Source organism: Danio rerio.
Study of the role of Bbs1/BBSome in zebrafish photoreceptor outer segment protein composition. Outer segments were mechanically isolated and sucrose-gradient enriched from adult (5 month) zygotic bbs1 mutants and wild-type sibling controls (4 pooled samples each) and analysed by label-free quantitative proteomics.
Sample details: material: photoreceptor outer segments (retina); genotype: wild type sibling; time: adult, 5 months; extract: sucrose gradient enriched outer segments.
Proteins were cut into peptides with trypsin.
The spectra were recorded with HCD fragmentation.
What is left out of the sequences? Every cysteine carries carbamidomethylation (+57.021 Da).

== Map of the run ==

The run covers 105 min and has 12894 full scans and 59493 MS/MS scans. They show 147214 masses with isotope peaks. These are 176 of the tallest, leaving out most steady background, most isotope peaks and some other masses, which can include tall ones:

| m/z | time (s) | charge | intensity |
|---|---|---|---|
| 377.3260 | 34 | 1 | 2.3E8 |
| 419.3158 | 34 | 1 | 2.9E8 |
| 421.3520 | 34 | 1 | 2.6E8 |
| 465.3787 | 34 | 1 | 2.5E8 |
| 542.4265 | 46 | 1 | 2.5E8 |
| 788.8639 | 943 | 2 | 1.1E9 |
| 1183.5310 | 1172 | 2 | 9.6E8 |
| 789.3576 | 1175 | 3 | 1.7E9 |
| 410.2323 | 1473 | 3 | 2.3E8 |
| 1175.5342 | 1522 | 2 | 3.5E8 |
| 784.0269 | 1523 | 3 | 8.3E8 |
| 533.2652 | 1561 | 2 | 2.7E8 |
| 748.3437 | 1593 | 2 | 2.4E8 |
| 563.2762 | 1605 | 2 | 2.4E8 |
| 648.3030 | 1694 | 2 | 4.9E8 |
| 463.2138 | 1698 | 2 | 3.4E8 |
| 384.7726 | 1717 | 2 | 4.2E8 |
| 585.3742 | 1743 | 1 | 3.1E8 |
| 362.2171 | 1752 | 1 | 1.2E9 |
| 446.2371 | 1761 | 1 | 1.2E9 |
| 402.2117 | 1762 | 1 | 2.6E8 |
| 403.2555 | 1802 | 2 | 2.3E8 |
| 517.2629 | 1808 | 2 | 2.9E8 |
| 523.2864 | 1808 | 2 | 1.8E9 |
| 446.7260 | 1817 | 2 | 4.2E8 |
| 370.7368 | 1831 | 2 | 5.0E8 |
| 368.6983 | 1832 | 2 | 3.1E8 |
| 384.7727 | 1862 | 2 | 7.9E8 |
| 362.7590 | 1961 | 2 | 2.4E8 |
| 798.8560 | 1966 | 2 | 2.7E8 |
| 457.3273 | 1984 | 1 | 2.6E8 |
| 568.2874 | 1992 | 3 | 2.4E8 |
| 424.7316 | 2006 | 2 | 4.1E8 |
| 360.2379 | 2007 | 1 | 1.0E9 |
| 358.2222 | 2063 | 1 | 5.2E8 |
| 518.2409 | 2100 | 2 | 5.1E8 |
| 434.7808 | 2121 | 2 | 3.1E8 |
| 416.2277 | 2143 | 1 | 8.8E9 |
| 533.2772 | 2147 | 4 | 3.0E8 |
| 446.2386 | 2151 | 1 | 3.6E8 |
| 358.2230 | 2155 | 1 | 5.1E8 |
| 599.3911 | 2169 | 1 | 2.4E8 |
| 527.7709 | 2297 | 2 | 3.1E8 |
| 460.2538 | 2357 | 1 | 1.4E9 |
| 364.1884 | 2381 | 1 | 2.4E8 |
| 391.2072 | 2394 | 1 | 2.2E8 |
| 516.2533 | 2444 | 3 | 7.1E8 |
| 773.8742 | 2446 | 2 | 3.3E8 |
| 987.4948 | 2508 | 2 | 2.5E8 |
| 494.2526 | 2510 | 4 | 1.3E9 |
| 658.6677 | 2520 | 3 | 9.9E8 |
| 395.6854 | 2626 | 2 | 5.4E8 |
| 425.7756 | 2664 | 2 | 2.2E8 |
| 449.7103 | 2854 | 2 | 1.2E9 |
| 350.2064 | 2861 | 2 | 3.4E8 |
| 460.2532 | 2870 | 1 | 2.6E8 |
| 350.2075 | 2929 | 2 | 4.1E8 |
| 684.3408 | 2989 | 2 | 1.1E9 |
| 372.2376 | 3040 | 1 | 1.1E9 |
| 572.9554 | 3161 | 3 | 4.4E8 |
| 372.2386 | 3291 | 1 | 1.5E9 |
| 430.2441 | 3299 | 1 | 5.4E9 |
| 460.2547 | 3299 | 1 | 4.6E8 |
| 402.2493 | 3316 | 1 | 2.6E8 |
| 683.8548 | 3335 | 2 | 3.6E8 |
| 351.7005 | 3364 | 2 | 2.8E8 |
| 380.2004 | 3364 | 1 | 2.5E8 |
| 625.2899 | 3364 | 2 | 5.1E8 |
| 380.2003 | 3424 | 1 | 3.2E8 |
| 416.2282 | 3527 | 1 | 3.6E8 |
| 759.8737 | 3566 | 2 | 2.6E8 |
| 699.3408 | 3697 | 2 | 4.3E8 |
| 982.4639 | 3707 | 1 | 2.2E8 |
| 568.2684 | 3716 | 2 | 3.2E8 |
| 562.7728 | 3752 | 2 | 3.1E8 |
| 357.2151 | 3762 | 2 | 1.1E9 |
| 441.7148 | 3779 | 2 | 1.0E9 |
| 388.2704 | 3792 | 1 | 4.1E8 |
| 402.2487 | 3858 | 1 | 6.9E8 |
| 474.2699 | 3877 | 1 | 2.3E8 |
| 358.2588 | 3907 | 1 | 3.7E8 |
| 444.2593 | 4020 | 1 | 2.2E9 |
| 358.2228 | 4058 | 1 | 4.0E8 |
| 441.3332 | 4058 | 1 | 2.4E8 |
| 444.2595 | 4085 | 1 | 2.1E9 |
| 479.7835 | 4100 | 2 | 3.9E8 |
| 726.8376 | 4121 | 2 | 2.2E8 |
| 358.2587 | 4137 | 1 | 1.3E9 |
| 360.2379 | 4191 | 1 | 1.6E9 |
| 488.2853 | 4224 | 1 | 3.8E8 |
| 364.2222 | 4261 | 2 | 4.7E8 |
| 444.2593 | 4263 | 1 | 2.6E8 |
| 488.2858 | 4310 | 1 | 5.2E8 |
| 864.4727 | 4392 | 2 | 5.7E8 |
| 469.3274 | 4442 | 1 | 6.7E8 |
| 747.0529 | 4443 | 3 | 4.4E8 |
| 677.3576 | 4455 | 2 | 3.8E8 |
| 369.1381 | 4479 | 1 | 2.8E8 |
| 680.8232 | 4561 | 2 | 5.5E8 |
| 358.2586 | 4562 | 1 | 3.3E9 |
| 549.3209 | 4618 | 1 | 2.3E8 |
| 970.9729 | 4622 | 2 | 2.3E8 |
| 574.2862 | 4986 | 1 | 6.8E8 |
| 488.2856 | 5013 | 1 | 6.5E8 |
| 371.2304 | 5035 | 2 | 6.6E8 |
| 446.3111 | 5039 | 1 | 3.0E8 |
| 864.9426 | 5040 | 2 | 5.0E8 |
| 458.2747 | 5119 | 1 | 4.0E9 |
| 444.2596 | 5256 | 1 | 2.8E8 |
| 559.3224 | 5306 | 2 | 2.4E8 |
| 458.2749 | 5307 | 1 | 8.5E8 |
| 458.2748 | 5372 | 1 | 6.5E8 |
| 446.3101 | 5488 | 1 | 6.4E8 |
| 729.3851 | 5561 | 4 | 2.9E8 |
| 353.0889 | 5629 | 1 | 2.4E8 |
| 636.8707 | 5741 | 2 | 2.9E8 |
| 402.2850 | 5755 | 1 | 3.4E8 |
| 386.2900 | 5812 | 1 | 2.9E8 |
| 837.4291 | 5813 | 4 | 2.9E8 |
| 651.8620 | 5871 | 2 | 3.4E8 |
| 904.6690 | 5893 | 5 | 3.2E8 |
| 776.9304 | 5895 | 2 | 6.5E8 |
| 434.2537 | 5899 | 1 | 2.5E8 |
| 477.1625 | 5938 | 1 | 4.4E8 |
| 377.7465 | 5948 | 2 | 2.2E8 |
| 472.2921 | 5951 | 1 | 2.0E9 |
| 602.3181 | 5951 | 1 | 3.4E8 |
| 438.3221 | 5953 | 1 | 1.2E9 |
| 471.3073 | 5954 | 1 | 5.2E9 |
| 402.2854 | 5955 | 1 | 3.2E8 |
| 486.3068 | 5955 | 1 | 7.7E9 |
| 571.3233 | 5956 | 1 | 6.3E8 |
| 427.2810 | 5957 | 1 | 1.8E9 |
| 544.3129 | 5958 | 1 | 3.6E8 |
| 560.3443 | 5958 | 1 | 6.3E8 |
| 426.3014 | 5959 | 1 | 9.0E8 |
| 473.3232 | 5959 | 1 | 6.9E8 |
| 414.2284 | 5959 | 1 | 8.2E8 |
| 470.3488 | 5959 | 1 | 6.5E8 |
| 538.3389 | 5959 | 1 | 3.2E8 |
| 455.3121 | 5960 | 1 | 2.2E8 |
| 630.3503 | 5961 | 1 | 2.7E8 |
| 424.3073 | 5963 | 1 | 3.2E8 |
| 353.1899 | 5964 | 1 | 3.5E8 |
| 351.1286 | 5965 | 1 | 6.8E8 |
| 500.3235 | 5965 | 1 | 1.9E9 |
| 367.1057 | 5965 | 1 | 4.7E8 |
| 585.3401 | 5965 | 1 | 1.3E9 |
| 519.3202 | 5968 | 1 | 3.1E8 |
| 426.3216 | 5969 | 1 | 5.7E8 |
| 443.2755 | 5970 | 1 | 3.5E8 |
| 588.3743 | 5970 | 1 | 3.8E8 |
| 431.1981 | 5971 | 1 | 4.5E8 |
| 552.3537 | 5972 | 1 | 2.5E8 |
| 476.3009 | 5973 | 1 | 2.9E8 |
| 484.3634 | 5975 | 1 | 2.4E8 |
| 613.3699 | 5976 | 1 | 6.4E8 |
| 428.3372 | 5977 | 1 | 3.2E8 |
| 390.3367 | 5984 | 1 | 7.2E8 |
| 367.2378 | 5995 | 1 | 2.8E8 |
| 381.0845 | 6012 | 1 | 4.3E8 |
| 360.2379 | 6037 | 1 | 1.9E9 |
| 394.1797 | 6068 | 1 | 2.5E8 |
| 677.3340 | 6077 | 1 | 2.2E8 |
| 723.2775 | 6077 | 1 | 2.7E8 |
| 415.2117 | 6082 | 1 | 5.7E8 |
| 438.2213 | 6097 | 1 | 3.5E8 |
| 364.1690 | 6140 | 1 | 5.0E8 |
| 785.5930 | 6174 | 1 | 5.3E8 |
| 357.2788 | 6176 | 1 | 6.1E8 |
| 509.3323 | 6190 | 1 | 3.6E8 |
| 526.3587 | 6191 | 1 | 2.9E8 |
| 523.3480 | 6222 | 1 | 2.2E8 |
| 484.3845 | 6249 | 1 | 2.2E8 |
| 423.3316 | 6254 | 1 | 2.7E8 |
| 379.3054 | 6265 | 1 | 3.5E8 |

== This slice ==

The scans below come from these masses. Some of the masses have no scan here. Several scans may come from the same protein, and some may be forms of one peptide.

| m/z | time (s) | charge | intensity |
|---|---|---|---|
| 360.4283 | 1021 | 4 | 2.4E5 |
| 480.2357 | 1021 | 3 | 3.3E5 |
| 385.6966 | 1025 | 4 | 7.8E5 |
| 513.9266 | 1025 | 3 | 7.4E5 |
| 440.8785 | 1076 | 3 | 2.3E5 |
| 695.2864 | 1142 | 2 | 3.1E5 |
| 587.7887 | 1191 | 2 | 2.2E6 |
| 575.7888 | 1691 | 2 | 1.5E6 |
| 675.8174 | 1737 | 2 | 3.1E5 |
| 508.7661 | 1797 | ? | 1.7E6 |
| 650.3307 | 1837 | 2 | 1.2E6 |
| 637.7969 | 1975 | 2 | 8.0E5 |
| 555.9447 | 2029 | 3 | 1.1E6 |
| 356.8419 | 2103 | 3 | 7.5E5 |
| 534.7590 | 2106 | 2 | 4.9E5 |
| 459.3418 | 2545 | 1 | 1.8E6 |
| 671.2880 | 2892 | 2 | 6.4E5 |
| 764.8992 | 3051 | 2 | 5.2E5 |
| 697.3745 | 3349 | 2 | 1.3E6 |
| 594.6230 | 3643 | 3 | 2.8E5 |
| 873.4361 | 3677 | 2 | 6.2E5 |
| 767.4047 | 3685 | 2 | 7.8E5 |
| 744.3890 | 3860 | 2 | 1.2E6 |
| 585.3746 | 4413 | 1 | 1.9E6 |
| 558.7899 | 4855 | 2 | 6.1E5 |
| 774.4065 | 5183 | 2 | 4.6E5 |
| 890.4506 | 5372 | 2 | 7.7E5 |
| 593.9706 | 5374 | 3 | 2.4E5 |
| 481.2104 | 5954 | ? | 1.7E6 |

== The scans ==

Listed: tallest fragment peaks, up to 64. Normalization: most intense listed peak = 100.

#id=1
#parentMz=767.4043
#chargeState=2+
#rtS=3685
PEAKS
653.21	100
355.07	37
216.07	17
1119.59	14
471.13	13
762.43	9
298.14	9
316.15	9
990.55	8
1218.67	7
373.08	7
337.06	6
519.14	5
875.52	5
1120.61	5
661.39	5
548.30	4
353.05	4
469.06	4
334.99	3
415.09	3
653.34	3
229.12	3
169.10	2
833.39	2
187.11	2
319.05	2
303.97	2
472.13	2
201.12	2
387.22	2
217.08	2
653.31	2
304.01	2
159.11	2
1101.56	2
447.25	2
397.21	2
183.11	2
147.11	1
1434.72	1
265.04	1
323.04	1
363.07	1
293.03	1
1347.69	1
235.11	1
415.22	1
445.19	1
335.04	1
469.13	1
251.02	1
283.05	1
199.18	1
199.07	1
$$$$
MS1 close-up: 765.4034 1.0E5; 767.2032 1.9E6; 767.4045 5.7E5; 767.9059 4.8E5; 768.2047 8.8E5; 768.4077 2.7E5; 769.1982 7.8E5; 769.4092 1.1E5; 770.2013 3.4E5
Peaks accounted for: 147.11 y1; 447.25 y4; 548.30 y5; 661.39 y6; 762.43 y7; 875.52 y8; 990.55 y9; 1119.59 y10; 1218.67 y11; 1347.69 y12; 1434.72 y13; 187.11 b2; 316.15 b3; 415.22 b4; 1101.56 y10-H2O; 169.10 b2-H2O; 298.14 b3-H2O; 397.21 b4-H2O; 159.11 a2; 387.22 a4; 445.19 int SEVE
Top hit: VSEVEDLTLTNSVK (confidence 99%)

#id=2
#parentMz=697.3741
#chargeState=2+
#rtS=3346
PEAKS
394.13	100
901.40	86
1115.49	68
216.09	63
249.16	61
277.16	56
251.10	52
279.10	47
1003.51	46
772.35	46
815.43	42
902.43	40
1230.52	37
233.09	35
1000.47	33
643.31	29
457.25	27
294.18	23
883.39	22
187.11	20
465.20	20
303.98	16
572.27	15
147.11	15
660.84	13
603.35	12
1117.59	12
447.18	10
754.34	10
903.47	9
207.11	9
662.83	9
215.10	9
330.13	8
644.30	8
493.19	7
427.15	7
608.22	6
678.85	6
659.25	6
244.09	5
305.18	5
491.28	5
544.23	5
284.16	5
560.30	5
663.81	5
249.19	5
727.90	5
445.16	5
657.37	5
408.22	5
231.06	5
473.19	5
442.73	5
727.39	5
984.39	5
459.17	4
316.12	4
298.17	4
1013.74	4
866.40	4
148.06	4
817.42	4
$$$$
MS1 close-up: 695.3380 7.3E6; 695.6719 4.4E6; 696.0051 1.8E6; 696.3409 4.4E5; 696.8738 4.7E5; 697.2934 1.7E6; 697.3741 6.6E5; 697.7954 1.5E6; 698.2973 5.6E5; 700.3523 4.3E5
Peaks accounted for: 147.11 y1; 305.18 y3; 603.35 y6; 815.43 y8; 408.22 y8++; 1003.51 y10; 277.16 b2; 491.28 b4; 442.73 y9-H2O++; 560.30 b5-H2O; 249.16 a2
Top hit: YLITSPDGQLSAK picked at isotope +1 (confidence 99%)

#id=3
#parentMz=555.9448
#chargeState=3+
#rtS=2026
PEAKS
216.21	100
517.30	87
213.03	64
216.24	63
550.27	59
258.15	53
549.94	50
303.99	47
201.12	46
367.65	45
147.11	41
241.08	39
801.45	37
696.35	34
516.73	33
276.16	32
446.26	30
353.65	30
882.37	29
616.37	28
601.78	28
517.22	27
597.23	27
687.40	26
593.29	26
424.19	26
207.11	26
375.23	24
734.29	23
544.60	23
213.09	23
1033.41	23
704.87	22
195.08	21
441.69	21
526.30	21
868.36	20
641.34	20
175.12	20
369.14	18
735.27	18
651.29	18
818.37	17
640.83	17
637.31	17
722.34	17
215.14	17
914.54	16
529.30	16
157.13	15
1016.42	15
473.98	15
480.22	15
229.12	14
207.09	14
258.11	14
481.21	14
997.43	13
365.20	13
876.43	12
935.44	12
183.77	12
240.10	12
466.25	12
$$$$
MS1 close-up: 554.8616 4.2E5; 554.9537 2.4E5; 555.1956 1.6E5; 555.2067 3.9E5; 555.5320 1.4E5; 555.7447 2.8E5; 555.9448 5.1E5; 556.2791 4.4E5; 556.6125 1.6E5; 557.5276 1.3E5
Peaks accounted for: 147.11 y1; 276.16 y2; 375.23 y3; 446.26 y4; 517.30 y5; 616.37 y6; 687.40 y7; 801.45 y8; 914.54 y9; 526.30 y10++; 640.83 y12++; 704.87 y13++; 258.11 b2; 258.15 y2-H2O; 696.35 y13-NH3++; 240.10 b2-H2O; 241.08 b2-NH3; 369.14 b3-NH3; 597.23 b5-H2O; 734.29 b6-H2O; 735.27 b6-NH3; 367.65 b6-H2O++; 424.19 b7-H2O++; 481.21 b8-H2O++; 516.73 b9-H2O++; 517.22 b9-NH3++; 601.78 b11-H2O++; 637.31 b12-H2O++; 549.94 precursor-H2O+++; 550.27 precursor-NH3+++; 201.12 int VE-CO; 229.12 int VE; 480.22 int NDHL
Top hit: QEQNDHLNAVAAVEK (confidence 99%)

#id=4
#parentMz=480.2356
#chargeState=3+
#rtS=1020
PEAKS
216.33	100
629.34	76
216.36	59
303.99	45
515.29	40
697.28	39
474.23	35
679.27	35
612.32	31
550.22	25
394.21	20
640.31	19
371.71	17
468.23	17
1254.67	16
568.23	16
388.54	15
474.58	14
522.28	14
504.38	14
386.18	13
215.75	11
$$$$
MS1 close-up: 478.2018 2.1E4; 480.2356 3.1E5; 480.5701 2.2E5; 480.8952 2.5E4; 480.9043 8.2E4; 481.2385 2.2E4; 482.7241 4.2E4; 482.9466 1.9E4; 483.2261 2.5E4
Peaks accounted for: 515.29 y4; 629.34 y5; 371.71 y6++; 522.28 y9++; 394.21 y10+++; 568.23 b5; 697.28 b6; 612.32 y5-NH3; 550.22 b5-H2O; 679.27 b6-H2O; 474.23 precursor-H2O+++; 386.18 int NDR
Top hit: EEHTAEINDRPK (confidence 90%)

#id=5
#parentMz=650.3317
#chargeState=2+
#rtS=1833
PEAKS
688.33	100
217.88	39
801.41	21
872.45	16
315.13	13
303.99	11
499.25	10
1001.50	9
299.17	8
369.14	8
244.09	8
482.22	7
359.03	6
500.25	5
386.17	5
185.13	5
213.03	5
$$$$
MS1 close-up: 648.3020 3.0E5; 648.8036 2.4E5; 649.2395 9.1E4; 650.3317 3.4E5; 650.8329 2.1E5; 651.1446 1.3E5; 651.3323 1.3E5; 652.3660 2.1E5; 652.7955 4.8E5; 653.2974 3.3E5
Peaks accounted for: 688.33 y6; 801.41 y7; 872.45 y8; 1001.50 y9; 185.13 b2; 299.17 b3; 499.25 b5; 482.22 b5-NH3; 244.09 int NE; 315.13 int ANE; 386.17 int ANEA
Top hit: IANEAIPASEER (confidence 90%)

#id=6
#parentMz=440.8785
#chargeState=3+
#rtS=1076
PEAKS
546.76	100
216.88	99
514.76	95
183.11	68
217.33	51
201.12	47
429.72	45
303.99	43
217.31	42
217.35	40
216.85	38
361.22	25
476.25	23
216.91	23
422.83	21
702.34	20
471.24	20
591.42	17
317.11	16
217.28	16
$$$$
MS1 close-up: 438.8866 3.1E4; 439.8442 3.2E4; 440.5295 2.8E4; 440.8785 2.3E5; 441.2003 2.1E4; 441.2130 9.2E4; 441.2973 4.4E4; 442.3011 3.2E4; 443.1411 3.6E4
Peaks accounted for: 361.22 y3; 476.25 y4; 702.34 y6; 429.72 y7++; 546.76 y9++; 514.76 y9-CH4SO++; 201.12 a2
Top hit: EVSM[Oxidation]RPEDVSR (confidence 99%)

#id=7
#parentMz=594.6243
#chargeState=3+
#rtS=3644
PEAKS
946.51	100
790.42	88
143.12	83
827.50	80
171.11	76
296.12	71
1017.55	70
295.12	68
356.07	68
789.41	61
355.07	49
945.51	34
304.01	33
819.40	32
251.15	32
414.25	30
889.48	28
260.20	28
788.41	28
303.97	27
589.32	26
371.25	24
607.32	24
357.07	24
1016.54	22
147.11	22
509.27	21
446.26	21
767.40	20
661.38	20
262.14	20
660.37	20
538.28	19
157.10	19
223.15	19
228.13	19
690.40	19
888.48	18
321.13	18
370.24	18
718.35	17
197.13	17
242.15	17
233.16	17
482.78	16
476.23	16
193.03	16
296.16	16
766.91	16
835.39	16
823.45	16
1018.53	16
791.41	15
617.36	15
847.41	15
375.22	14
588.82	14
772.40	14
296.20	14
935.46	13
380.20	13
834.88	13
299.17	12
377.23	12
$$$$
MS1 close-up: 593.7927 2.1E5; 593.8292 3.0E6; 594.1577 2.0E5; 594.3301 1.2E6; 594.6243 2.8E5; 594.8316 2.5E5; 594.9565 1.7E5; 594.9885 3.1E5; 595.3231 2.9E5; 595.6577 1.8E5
Peaks accounted for: 147.11 y1; 262.14 y2; 476.23 y4; 589.32 y5; 718.35 y6; 847.41 y7; 834.88 y15++; 171.11 b2; 935.46 b9; 143.12 a2; 835.39 y15++ isotope
Top hit: IGDDHVLNAEEIVDDK (confidence 99%)
Likely co-fragmented peptide: GLAGVENVADLK/2 at m/z 593.33, with 242.15 b3; 260.20 y2; 299.17 b4; 375.22 y3; 446.26 y4; 788.41 y7

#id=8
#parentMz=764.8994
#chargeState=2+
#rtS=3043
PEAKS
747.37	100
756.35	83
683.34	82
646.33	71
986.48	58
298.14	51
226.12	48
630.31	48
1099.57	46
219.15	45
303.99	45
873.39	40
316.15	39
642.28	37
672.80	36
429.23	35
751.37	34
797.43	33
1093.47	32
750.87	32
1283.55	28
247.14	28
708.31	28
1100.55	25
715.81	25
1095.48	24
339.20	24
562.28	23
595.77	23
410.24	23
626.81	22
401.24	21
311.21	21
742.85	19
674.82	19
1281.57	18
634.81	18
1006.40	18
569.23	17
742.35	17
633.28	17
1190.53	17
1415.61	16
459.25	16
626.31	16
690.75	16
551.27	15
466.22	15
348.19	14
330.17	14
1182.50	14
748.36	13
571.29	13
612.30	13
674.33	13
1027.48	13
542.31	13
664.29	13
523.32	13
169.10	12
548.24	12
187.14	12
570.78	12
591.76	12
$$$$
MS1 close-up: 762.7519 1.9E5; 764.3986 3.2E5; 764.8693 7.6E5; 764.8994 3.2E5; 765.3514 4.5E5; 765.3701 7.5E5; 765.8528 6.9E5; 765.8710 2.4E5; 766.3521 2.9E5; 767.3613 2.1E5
Peaks accounted for: 630.31 y5; 873.39 y7; 986.48 y8; 1099.57 y9; 316.15 b3; 429.23 b4; 542.31 b5; 612.30 y5-H2O; 169.10 b2-H2O; 298.14 b3-H2O; 401.24 a4
Top hit: VSEIIINEPEEQK picked at isotope +1 (confidence 85%); else none of these (confidence 15%)

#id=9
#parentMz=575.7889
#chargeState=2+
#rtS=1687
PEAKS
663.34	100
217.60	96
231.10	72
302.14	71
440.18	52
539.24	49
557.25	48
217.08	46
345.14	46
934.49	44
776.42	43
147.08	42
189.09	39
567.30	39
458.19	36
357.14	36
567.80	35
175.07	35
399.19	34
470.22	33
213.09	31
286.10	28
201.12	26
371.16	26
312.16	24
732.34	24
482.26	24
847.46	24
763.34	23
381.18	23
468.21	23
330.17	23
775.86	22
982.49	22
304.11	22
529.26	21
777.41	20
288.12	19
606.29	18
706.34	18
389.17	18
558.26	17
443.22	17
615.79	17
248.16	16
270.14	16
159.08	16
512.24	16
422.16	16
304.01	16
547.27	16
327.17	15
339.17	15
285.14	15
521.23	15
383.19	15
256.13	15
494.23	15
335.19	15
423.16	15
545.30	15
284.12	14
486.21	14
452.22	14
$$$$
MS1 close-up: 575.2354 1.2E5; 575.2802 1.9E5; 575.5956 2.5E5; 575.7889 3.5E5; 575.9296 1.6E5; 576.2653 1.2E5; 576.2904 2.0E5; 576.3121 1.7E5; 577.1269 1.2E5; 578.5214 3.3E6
Peaks accounted for: 663.34 y6; 847.46 y8; 934.49 y9; 217.08 b2; 304.11 b3; 286.10 b3-H2O; 357.14 b4-H2O; 470.22 b5-H2O; 557.25 b6-H2O; 189.09 a2
Top hit: SESALSTVSNR (confidence 90%)

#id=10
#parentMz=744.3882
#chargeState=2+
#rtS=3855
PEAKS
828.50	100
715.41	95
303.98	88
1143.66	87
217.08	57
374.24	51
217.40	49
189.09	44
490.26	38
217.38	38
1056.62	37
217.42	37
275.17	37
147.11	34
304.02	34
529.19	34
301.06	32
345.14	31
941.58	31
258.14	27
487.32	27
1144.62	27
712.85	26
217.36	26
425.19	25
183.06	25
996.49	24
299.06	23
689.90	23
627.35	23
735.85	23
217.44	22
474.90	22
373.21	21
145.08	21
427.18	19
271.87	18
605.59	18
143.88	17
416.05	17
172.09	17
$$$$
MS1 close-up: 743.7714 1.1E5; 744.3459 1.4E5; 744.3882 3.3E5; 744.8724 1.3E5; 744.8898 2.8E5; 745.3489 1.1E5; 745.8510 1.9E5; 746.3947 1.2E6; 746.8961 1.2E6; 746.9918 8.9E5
Peaks accounted for: 147.11 y1; 275.17 y2; 374.24 y3; 487.32 y4; 715.41 y6; 828.50 y7; 941.58 y8; 1056.62 y9; 217.08 b2; 345.14 b3; 258.14 y2-NH3; 627.35 y11-H2O++; 529.19 b5-H2O; 189.09 a2
Top hit: SEQSDLINNIVQK (confidence 99%)

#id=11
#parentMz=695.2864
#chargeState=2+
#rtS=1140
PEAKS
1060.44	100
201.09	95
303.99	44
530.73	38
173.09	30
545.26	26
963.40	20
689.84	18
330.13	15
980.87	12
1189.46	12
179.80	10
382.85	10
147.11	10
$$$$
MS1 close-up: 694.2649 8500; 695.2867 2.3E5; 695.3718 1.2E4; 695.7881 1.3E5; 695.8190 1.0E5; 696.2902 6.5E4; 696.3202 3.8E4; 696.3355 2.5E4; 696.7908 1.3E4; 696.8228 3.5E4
Peaks accounted for: 147.11 y1; 963.40 y8; 1060.44 y9; 530.73 y9++; 201.09 b2; 330.13 b3; 173.09 a2
Top hit: AEEPDDEDNEVK (confidence 90%)

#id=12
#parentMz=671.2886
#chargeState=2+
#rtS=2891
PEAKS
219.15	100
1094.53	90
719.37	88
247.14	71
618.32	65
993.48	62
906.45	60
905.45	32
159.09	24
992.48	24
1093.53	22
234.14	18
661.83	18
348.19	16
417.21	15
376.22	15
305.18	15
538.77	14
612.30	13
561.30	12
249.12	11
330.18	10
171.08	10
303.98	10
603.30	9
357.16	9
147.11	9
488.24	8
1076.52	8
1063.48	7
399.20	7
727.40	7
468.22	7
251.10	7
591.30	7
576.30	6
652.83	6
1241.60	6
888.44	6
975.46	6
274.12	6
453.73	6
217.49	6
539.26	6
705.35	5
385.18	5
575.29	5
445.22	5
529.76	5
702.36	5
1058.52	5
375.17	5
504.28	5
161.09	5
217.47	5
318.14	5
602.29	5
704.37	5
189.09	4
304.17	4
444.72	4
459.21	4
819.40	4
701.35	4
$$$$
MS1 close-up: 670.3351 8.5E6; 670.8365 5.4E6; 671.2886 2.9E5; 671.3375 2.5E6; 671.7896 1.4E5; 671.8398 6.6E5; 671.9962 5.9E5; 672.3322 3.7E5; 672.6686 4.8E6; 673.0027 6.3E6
Peaks accounted for: 147.11 y1; 591.30 y5; 819.40 y7; 1063.48 y9; 251.10 a2
Top hit: YDDEDITDDIK (confidence 90%)

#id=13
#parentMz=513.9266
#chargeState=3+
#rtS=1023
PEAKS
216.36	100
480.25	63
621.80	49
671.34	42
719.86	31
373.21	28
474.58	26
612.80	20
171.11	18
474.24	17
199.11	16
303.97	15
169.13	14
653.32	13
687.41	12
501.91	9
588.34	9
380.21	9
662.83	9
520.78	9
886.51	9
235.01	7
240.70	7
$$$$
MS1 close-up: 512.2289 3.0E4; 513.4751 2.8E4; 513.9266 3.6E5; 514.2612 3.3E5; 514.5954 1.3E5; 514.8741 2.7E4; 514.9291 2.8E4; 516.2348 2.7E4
Peaks accounted for: 373.21 y3; 588.34 y5; 687.41 y6; 520.78 y9++; 621.80 y11++; 671.34 y12++; 719.86 y13++; 480.25 y13+++; 199.11 b2; 612.80 y11-H2O++; 662.83 y12-NH3++; 171.11 a2
Top hit: TPVSDHSEVSKPEK (confidence 99%)

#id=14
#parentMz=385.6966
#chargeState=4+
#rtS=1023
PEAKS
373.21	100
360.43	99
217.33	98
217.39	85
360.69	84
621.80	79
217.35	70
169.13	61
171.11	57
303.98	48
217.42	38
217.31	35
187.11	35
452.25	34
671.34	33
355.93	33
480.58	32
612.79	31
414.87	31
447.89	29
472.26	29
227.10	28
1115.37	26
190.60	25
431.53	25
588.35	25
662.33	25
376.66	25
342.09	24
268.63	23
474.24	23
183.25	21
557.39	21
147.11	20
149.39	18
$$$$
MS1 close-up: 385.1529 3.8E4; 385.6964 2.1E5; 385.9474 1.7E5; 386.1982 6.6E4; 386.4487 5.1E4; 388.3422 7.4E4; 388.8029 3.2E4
The same neutral mass as scan 13, at another charge and at about the same time. The peaks in common include scan 13's y3, y11++ and y12++.
Peaks accounted for: 147.11 y1; 373.21 y3; 187.11 y3++; 452.25 y8++; 621.80 y11++; 414.87 y11+++; 671.34 y12++; 447.89 y12+++; 360.43 y13++++; 612.79 y11-H2O++; 662.33 y12-H2O++; 171.11 a2; 360.69 y13++++ isotope
Top hit: TPVSDHSEVSKPEK (confidence 90%)

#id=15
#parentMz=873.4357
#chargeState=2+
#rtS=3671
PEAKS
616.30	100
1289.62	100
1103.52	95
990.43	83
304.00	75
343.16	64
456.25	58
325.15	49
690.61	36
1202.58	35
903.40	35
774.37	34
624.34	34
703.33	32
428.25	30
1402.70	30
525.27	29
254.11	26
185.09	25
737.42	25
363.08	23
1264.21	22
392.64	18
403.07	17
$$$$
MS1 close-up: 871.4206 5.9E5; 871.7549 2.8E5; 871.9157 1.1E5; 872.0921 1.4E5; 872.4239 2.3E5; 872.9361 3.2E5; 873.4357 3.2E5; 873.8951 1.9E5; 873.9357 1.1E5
Peaks accounted for: 616.30 y5; 703.33 y6; 774.37 y7; 903.40 y8; 990.43 y9; 1103.52 y10; 1202.58 y11; 1289.62 y12; 1402.70 y13; 185.09 b2; 343.16 b4; 456.25 b5; 254.11 b3-H2O; 325.15 b4-H2O; 525.27 b6-H2O; 624.34 b7-H2O; 737.42 b8-H2O; 428.25 a5
Top hit: SPSAISVISEASPEENK picked at isotope +1 (confidence 99%)

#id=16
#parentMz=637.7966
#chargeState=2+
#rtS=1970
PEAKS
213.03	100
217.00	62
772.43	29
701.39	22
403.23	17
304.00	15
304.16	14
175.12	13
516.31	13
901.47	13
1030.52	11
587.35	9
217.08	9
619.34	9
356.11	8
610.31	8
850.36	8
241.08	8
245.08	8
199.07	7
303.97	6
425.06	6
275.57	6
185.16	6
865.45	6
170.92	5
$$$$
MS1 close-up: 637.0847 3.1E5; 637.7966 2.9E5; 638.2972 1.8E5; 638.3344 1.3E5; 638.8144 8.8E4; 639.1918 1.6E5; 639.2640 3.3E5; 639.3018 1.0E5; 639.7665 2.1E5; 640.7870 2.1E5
Peaks accounted for: 175.12 y1; 304.16 y2; 403.23 y3; 516.31 y4; 587.35 y5; 701.39 y6; 772.43 y7; 901.47 y8; 1030.52 y9; 245.08 b2; 356.11 b3-H2O; 217.08 a2
Top hit: EDEEANALVER (confidence 99%)

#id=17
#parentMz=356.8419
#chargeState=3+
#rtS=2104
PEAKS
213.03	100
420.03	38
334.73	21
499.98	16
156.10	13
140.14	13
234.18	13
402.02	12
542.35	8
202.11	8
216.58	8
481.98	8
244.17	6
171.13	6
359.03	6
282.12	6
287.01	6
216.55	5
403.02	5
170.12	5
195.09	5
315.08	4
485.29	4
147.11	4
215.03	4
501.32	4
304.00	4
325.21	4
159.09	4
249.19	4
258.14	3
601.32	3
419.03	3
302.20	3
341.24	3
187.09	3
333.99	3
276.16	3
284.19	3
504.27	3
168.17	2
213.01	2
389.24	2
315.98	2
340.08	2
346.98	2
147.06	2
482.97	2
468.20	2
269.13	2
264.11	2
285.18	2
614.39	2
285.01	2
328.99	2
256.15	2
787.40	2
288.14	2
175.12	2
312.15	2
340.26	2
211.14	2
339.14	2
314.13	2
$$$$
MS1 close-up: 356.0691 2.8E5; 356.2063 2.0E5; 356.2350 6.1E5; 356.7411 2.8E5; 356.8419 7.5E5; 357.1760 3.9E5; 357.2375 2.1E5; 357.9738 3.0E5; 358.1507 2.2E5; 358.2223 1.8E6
Peaks accounted for: 147.11 y1; 276.16 y2; 389.24 y3; 504.27 y4; 601.32 y5; 787.40 y6; 282.12 b3; 468.20 b4; 258.14 y2-H2O; 264.11 b3-H2O; 159.09 immonium W
Top hit: SGHWPDIEK (confidence 90%)

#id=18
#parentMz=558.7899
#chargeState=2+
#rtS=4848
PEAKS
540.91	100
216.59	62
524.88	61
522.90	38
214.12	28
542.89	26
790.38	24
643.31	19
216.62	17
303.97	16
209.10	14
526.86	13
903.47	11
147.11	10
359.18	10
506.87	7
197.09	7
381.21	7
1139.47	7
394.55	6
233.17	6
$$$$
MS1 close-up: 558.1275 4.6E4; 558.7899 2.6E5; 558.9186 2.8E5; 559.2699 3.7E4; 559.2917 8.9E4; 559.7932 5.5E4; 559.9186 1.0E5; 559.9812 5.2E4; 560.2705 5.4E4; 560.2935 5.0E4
Peaks accounted for: 147.11 y1; 381.21 y3; 643.31 y5; 790.38 y6; 214.12 b2; 197.09 b2-NH3
Top hit: VNIFFDYAK (confidence 99%)

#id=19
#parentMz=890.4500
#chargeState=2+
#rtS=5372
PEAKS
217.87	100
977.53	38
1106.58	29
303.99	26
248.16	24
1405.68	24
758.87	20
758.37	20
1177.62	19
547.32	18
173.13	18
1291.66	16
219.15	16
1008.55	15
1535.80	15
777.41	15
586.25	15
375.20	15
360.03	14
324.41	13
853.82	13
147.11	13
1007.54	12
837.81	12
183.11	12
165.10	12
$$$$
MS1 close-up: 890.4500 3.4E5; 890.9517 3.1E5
Peaks accounted for: 147.11 y1; 248.16 y2; 547.32 y4; 777.41 y6; 977.53 y8; 1106.58 y9; 1177.62 y10; 1291.66 y11; 1405.68 y12; 375.20 b3; 758.37 y13-H2O++; 758.87 y13-NH3++; 586.25 b5-NH3; 219.15 a2
Top hit: VFQNNAESLTEWITK (confidence 99%)

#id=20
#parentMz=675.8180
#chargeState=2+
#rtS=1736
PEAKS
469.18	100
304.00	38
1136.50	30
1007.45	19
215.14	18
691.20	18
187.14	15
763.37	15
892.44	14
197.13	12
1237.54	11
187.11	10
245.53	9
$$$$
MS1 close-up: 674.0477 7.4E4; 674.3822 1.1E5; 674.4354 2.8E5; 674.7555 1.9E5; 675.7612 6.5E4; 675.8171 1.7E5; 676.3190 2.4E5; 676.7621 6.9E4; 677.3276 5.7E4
Peaks accounted for: 892.44 y8; 1007.45 y9; 1136.50 y10; 1237.54 y11; 215.14 b2; 197.13 b2-H2O; 187.14 a2
Top hit: ITEDETGELSEK (confidence 90%)

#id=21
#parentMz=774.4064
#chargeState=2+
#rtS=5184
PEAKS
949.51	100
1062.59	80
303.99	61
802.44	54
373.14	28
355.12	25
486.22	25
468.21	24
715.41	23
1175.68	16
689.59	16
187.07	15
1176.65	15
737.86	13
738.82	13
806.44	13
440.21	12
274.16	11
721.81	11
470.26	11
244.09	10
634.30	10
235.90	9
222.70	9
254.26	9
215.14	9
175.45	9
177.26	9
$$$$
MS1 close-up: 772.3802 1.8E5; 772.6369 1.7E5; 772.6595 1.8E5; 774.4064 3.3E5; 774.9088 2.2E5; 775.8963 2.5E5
Peaks accounted for: 715.41 y6; 802.44 y7; 949.51 y8; 1062.59 y9; 1175.68 y10; 187.07 b2; 244.09 b3; 373.14 b4; 486.22 b5; 355.12 b4-H2O; 468.21 b5-H2O
Top hit: EGGEIIFSGIQEIR (confidence 99%)

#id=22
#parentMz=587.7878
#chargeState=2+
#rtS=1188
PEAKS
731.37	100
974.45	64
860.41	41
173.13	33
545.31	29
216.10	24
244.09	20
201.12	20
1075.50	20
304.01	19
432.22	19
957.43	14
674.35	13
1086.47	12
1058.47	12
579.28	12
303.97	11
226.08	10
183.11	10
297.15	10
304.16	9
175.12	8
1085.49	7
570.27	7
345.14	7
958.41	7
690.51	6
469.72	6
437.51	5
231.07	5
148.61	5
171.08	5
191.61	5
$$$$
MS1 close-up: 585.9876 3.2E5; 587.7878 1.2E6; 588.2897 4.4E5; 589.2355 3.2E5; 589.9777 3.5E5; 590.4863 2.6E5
Peaks accounted for: 175.12 y1; 304.16 y2; 432.22 y3; 545.31 y4; 674.35 y5; 731.37 y6; 860.41 y7; 974.45 y8; 1075.50 y9; 201.12 b2; 957.43 y8-NH3; 1058.47 y9-NH3; 183.11 b2-H2O; 297.15 b3-H2O; 173.13 a2; 579.28 precursor-NH3++; 216.10 int TN; 226.08 int NE-H2O; 244.09 int NE; 345.14 int TNE
Top hit: VTNEGEIQER (confidence 99%)

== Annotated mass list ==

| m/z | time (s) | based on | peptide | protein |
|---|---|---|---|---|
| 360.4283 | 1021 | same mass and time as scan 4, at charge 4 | EEHTAEINDRPK | rp1l1b |
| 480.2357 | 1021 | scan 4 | EEHTAEINDRPK | rp1l1b |
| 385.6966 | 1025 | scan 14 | TPVSDHSEVSKPEK | rp1l1b |
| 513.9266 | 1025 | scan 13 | TPVSDHSEVSKPEK | rp1l1b |
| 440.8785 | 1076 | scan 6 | EVSM[Oxidation]RPEDVSR | rp2 |
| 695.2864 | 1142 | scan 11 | AEEPDDEDNEVK | rp1l1b |
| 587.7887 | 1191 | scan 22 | VTNEGEIQER | rp1l1b |
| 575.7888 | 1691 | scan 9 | SESALSTVSNR | rp1l1b |
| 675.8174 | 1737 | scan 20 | ITEDETGELSEK | rp1l1b |
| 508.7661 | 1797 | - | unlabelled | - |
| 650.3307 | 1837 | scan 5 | IANEAIPASEER | rp1l1b |
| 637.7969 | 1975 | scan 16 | EDEEANALVER | rp1l1b |
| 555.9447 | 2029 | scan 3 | QEQNDHLNAVAAVEK | rp1l1b |
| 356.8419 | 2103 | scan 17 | SGHWPDIEK | rp1l1b |
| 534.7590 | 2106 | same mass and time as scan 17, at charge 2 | SGHWPDIEK | rp1l1b |
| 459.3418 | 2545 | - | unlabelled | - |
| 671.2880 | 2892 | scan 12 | YDDEDITDDIK | atp6v1h |
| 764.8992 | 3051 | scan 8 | VSEIIINEPEEQK picked at isotope +1 | rp1l1b |
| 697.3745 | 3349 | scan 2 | YLITSPDGQLSAK picked at isotope +1 | rp1l1b |
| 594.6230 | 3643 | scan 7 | IGDDHVLNAEEIVDDK | rp1l1b |
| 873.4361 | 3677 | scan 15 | SPSAISVISEASPEENK picked at isotope +1 | rp1l1b |
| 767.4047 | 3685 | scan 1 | VSEVEDLTLTNSVK | rp1l1b |
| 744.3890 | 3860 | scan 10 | SEQSDLINNIVQK | rp1l1b |
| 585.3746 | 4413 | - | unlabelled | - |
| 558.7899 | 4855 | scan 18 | VNIFFDYAK | atp6v1h |
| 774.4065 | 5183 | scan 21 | EGGEIIFSGIQEIR | rp1l1b |
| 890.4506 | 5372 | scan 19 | VFQNNAESLTEWITK | rp2 |
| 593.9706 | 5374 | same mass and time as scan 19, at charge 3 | VFQNNAESLTEWITK | rp2 |
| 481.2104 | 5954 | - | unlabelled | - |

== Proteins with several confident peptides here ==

- Scans 1, 2, 3, 4, 5, 7, 8, 9, 10, 11, 13, 14, 15, 16, 17, 20, 21 and 22: 17 peptides of Rp1-like 1b (rp1l1b, E7F542). These scans cover residues 1373-1382, 1448-1459, 1580-1596, 1626-1638, 1656-1664, 1671-1681, 1688-1700, 1753-1763, 1810-1837, 1940-1951, 1998-2010, 2076-2087, 2181-2195, 2310-2325, 2800-2813 and 2894-2905 of its 3919 residues.
- Scans 6 and 19: 2 peptides of Protein XRP2 (rp2, F1QC45). These scans cover residues 295-320 of its 376 residues.
- Scans 12 and 18: 2 peptides of V-type proton ATPase subunit H (atp6v1h, B0R0V8). These scans cover residues 104-112 and 322-332 of its 481 residues.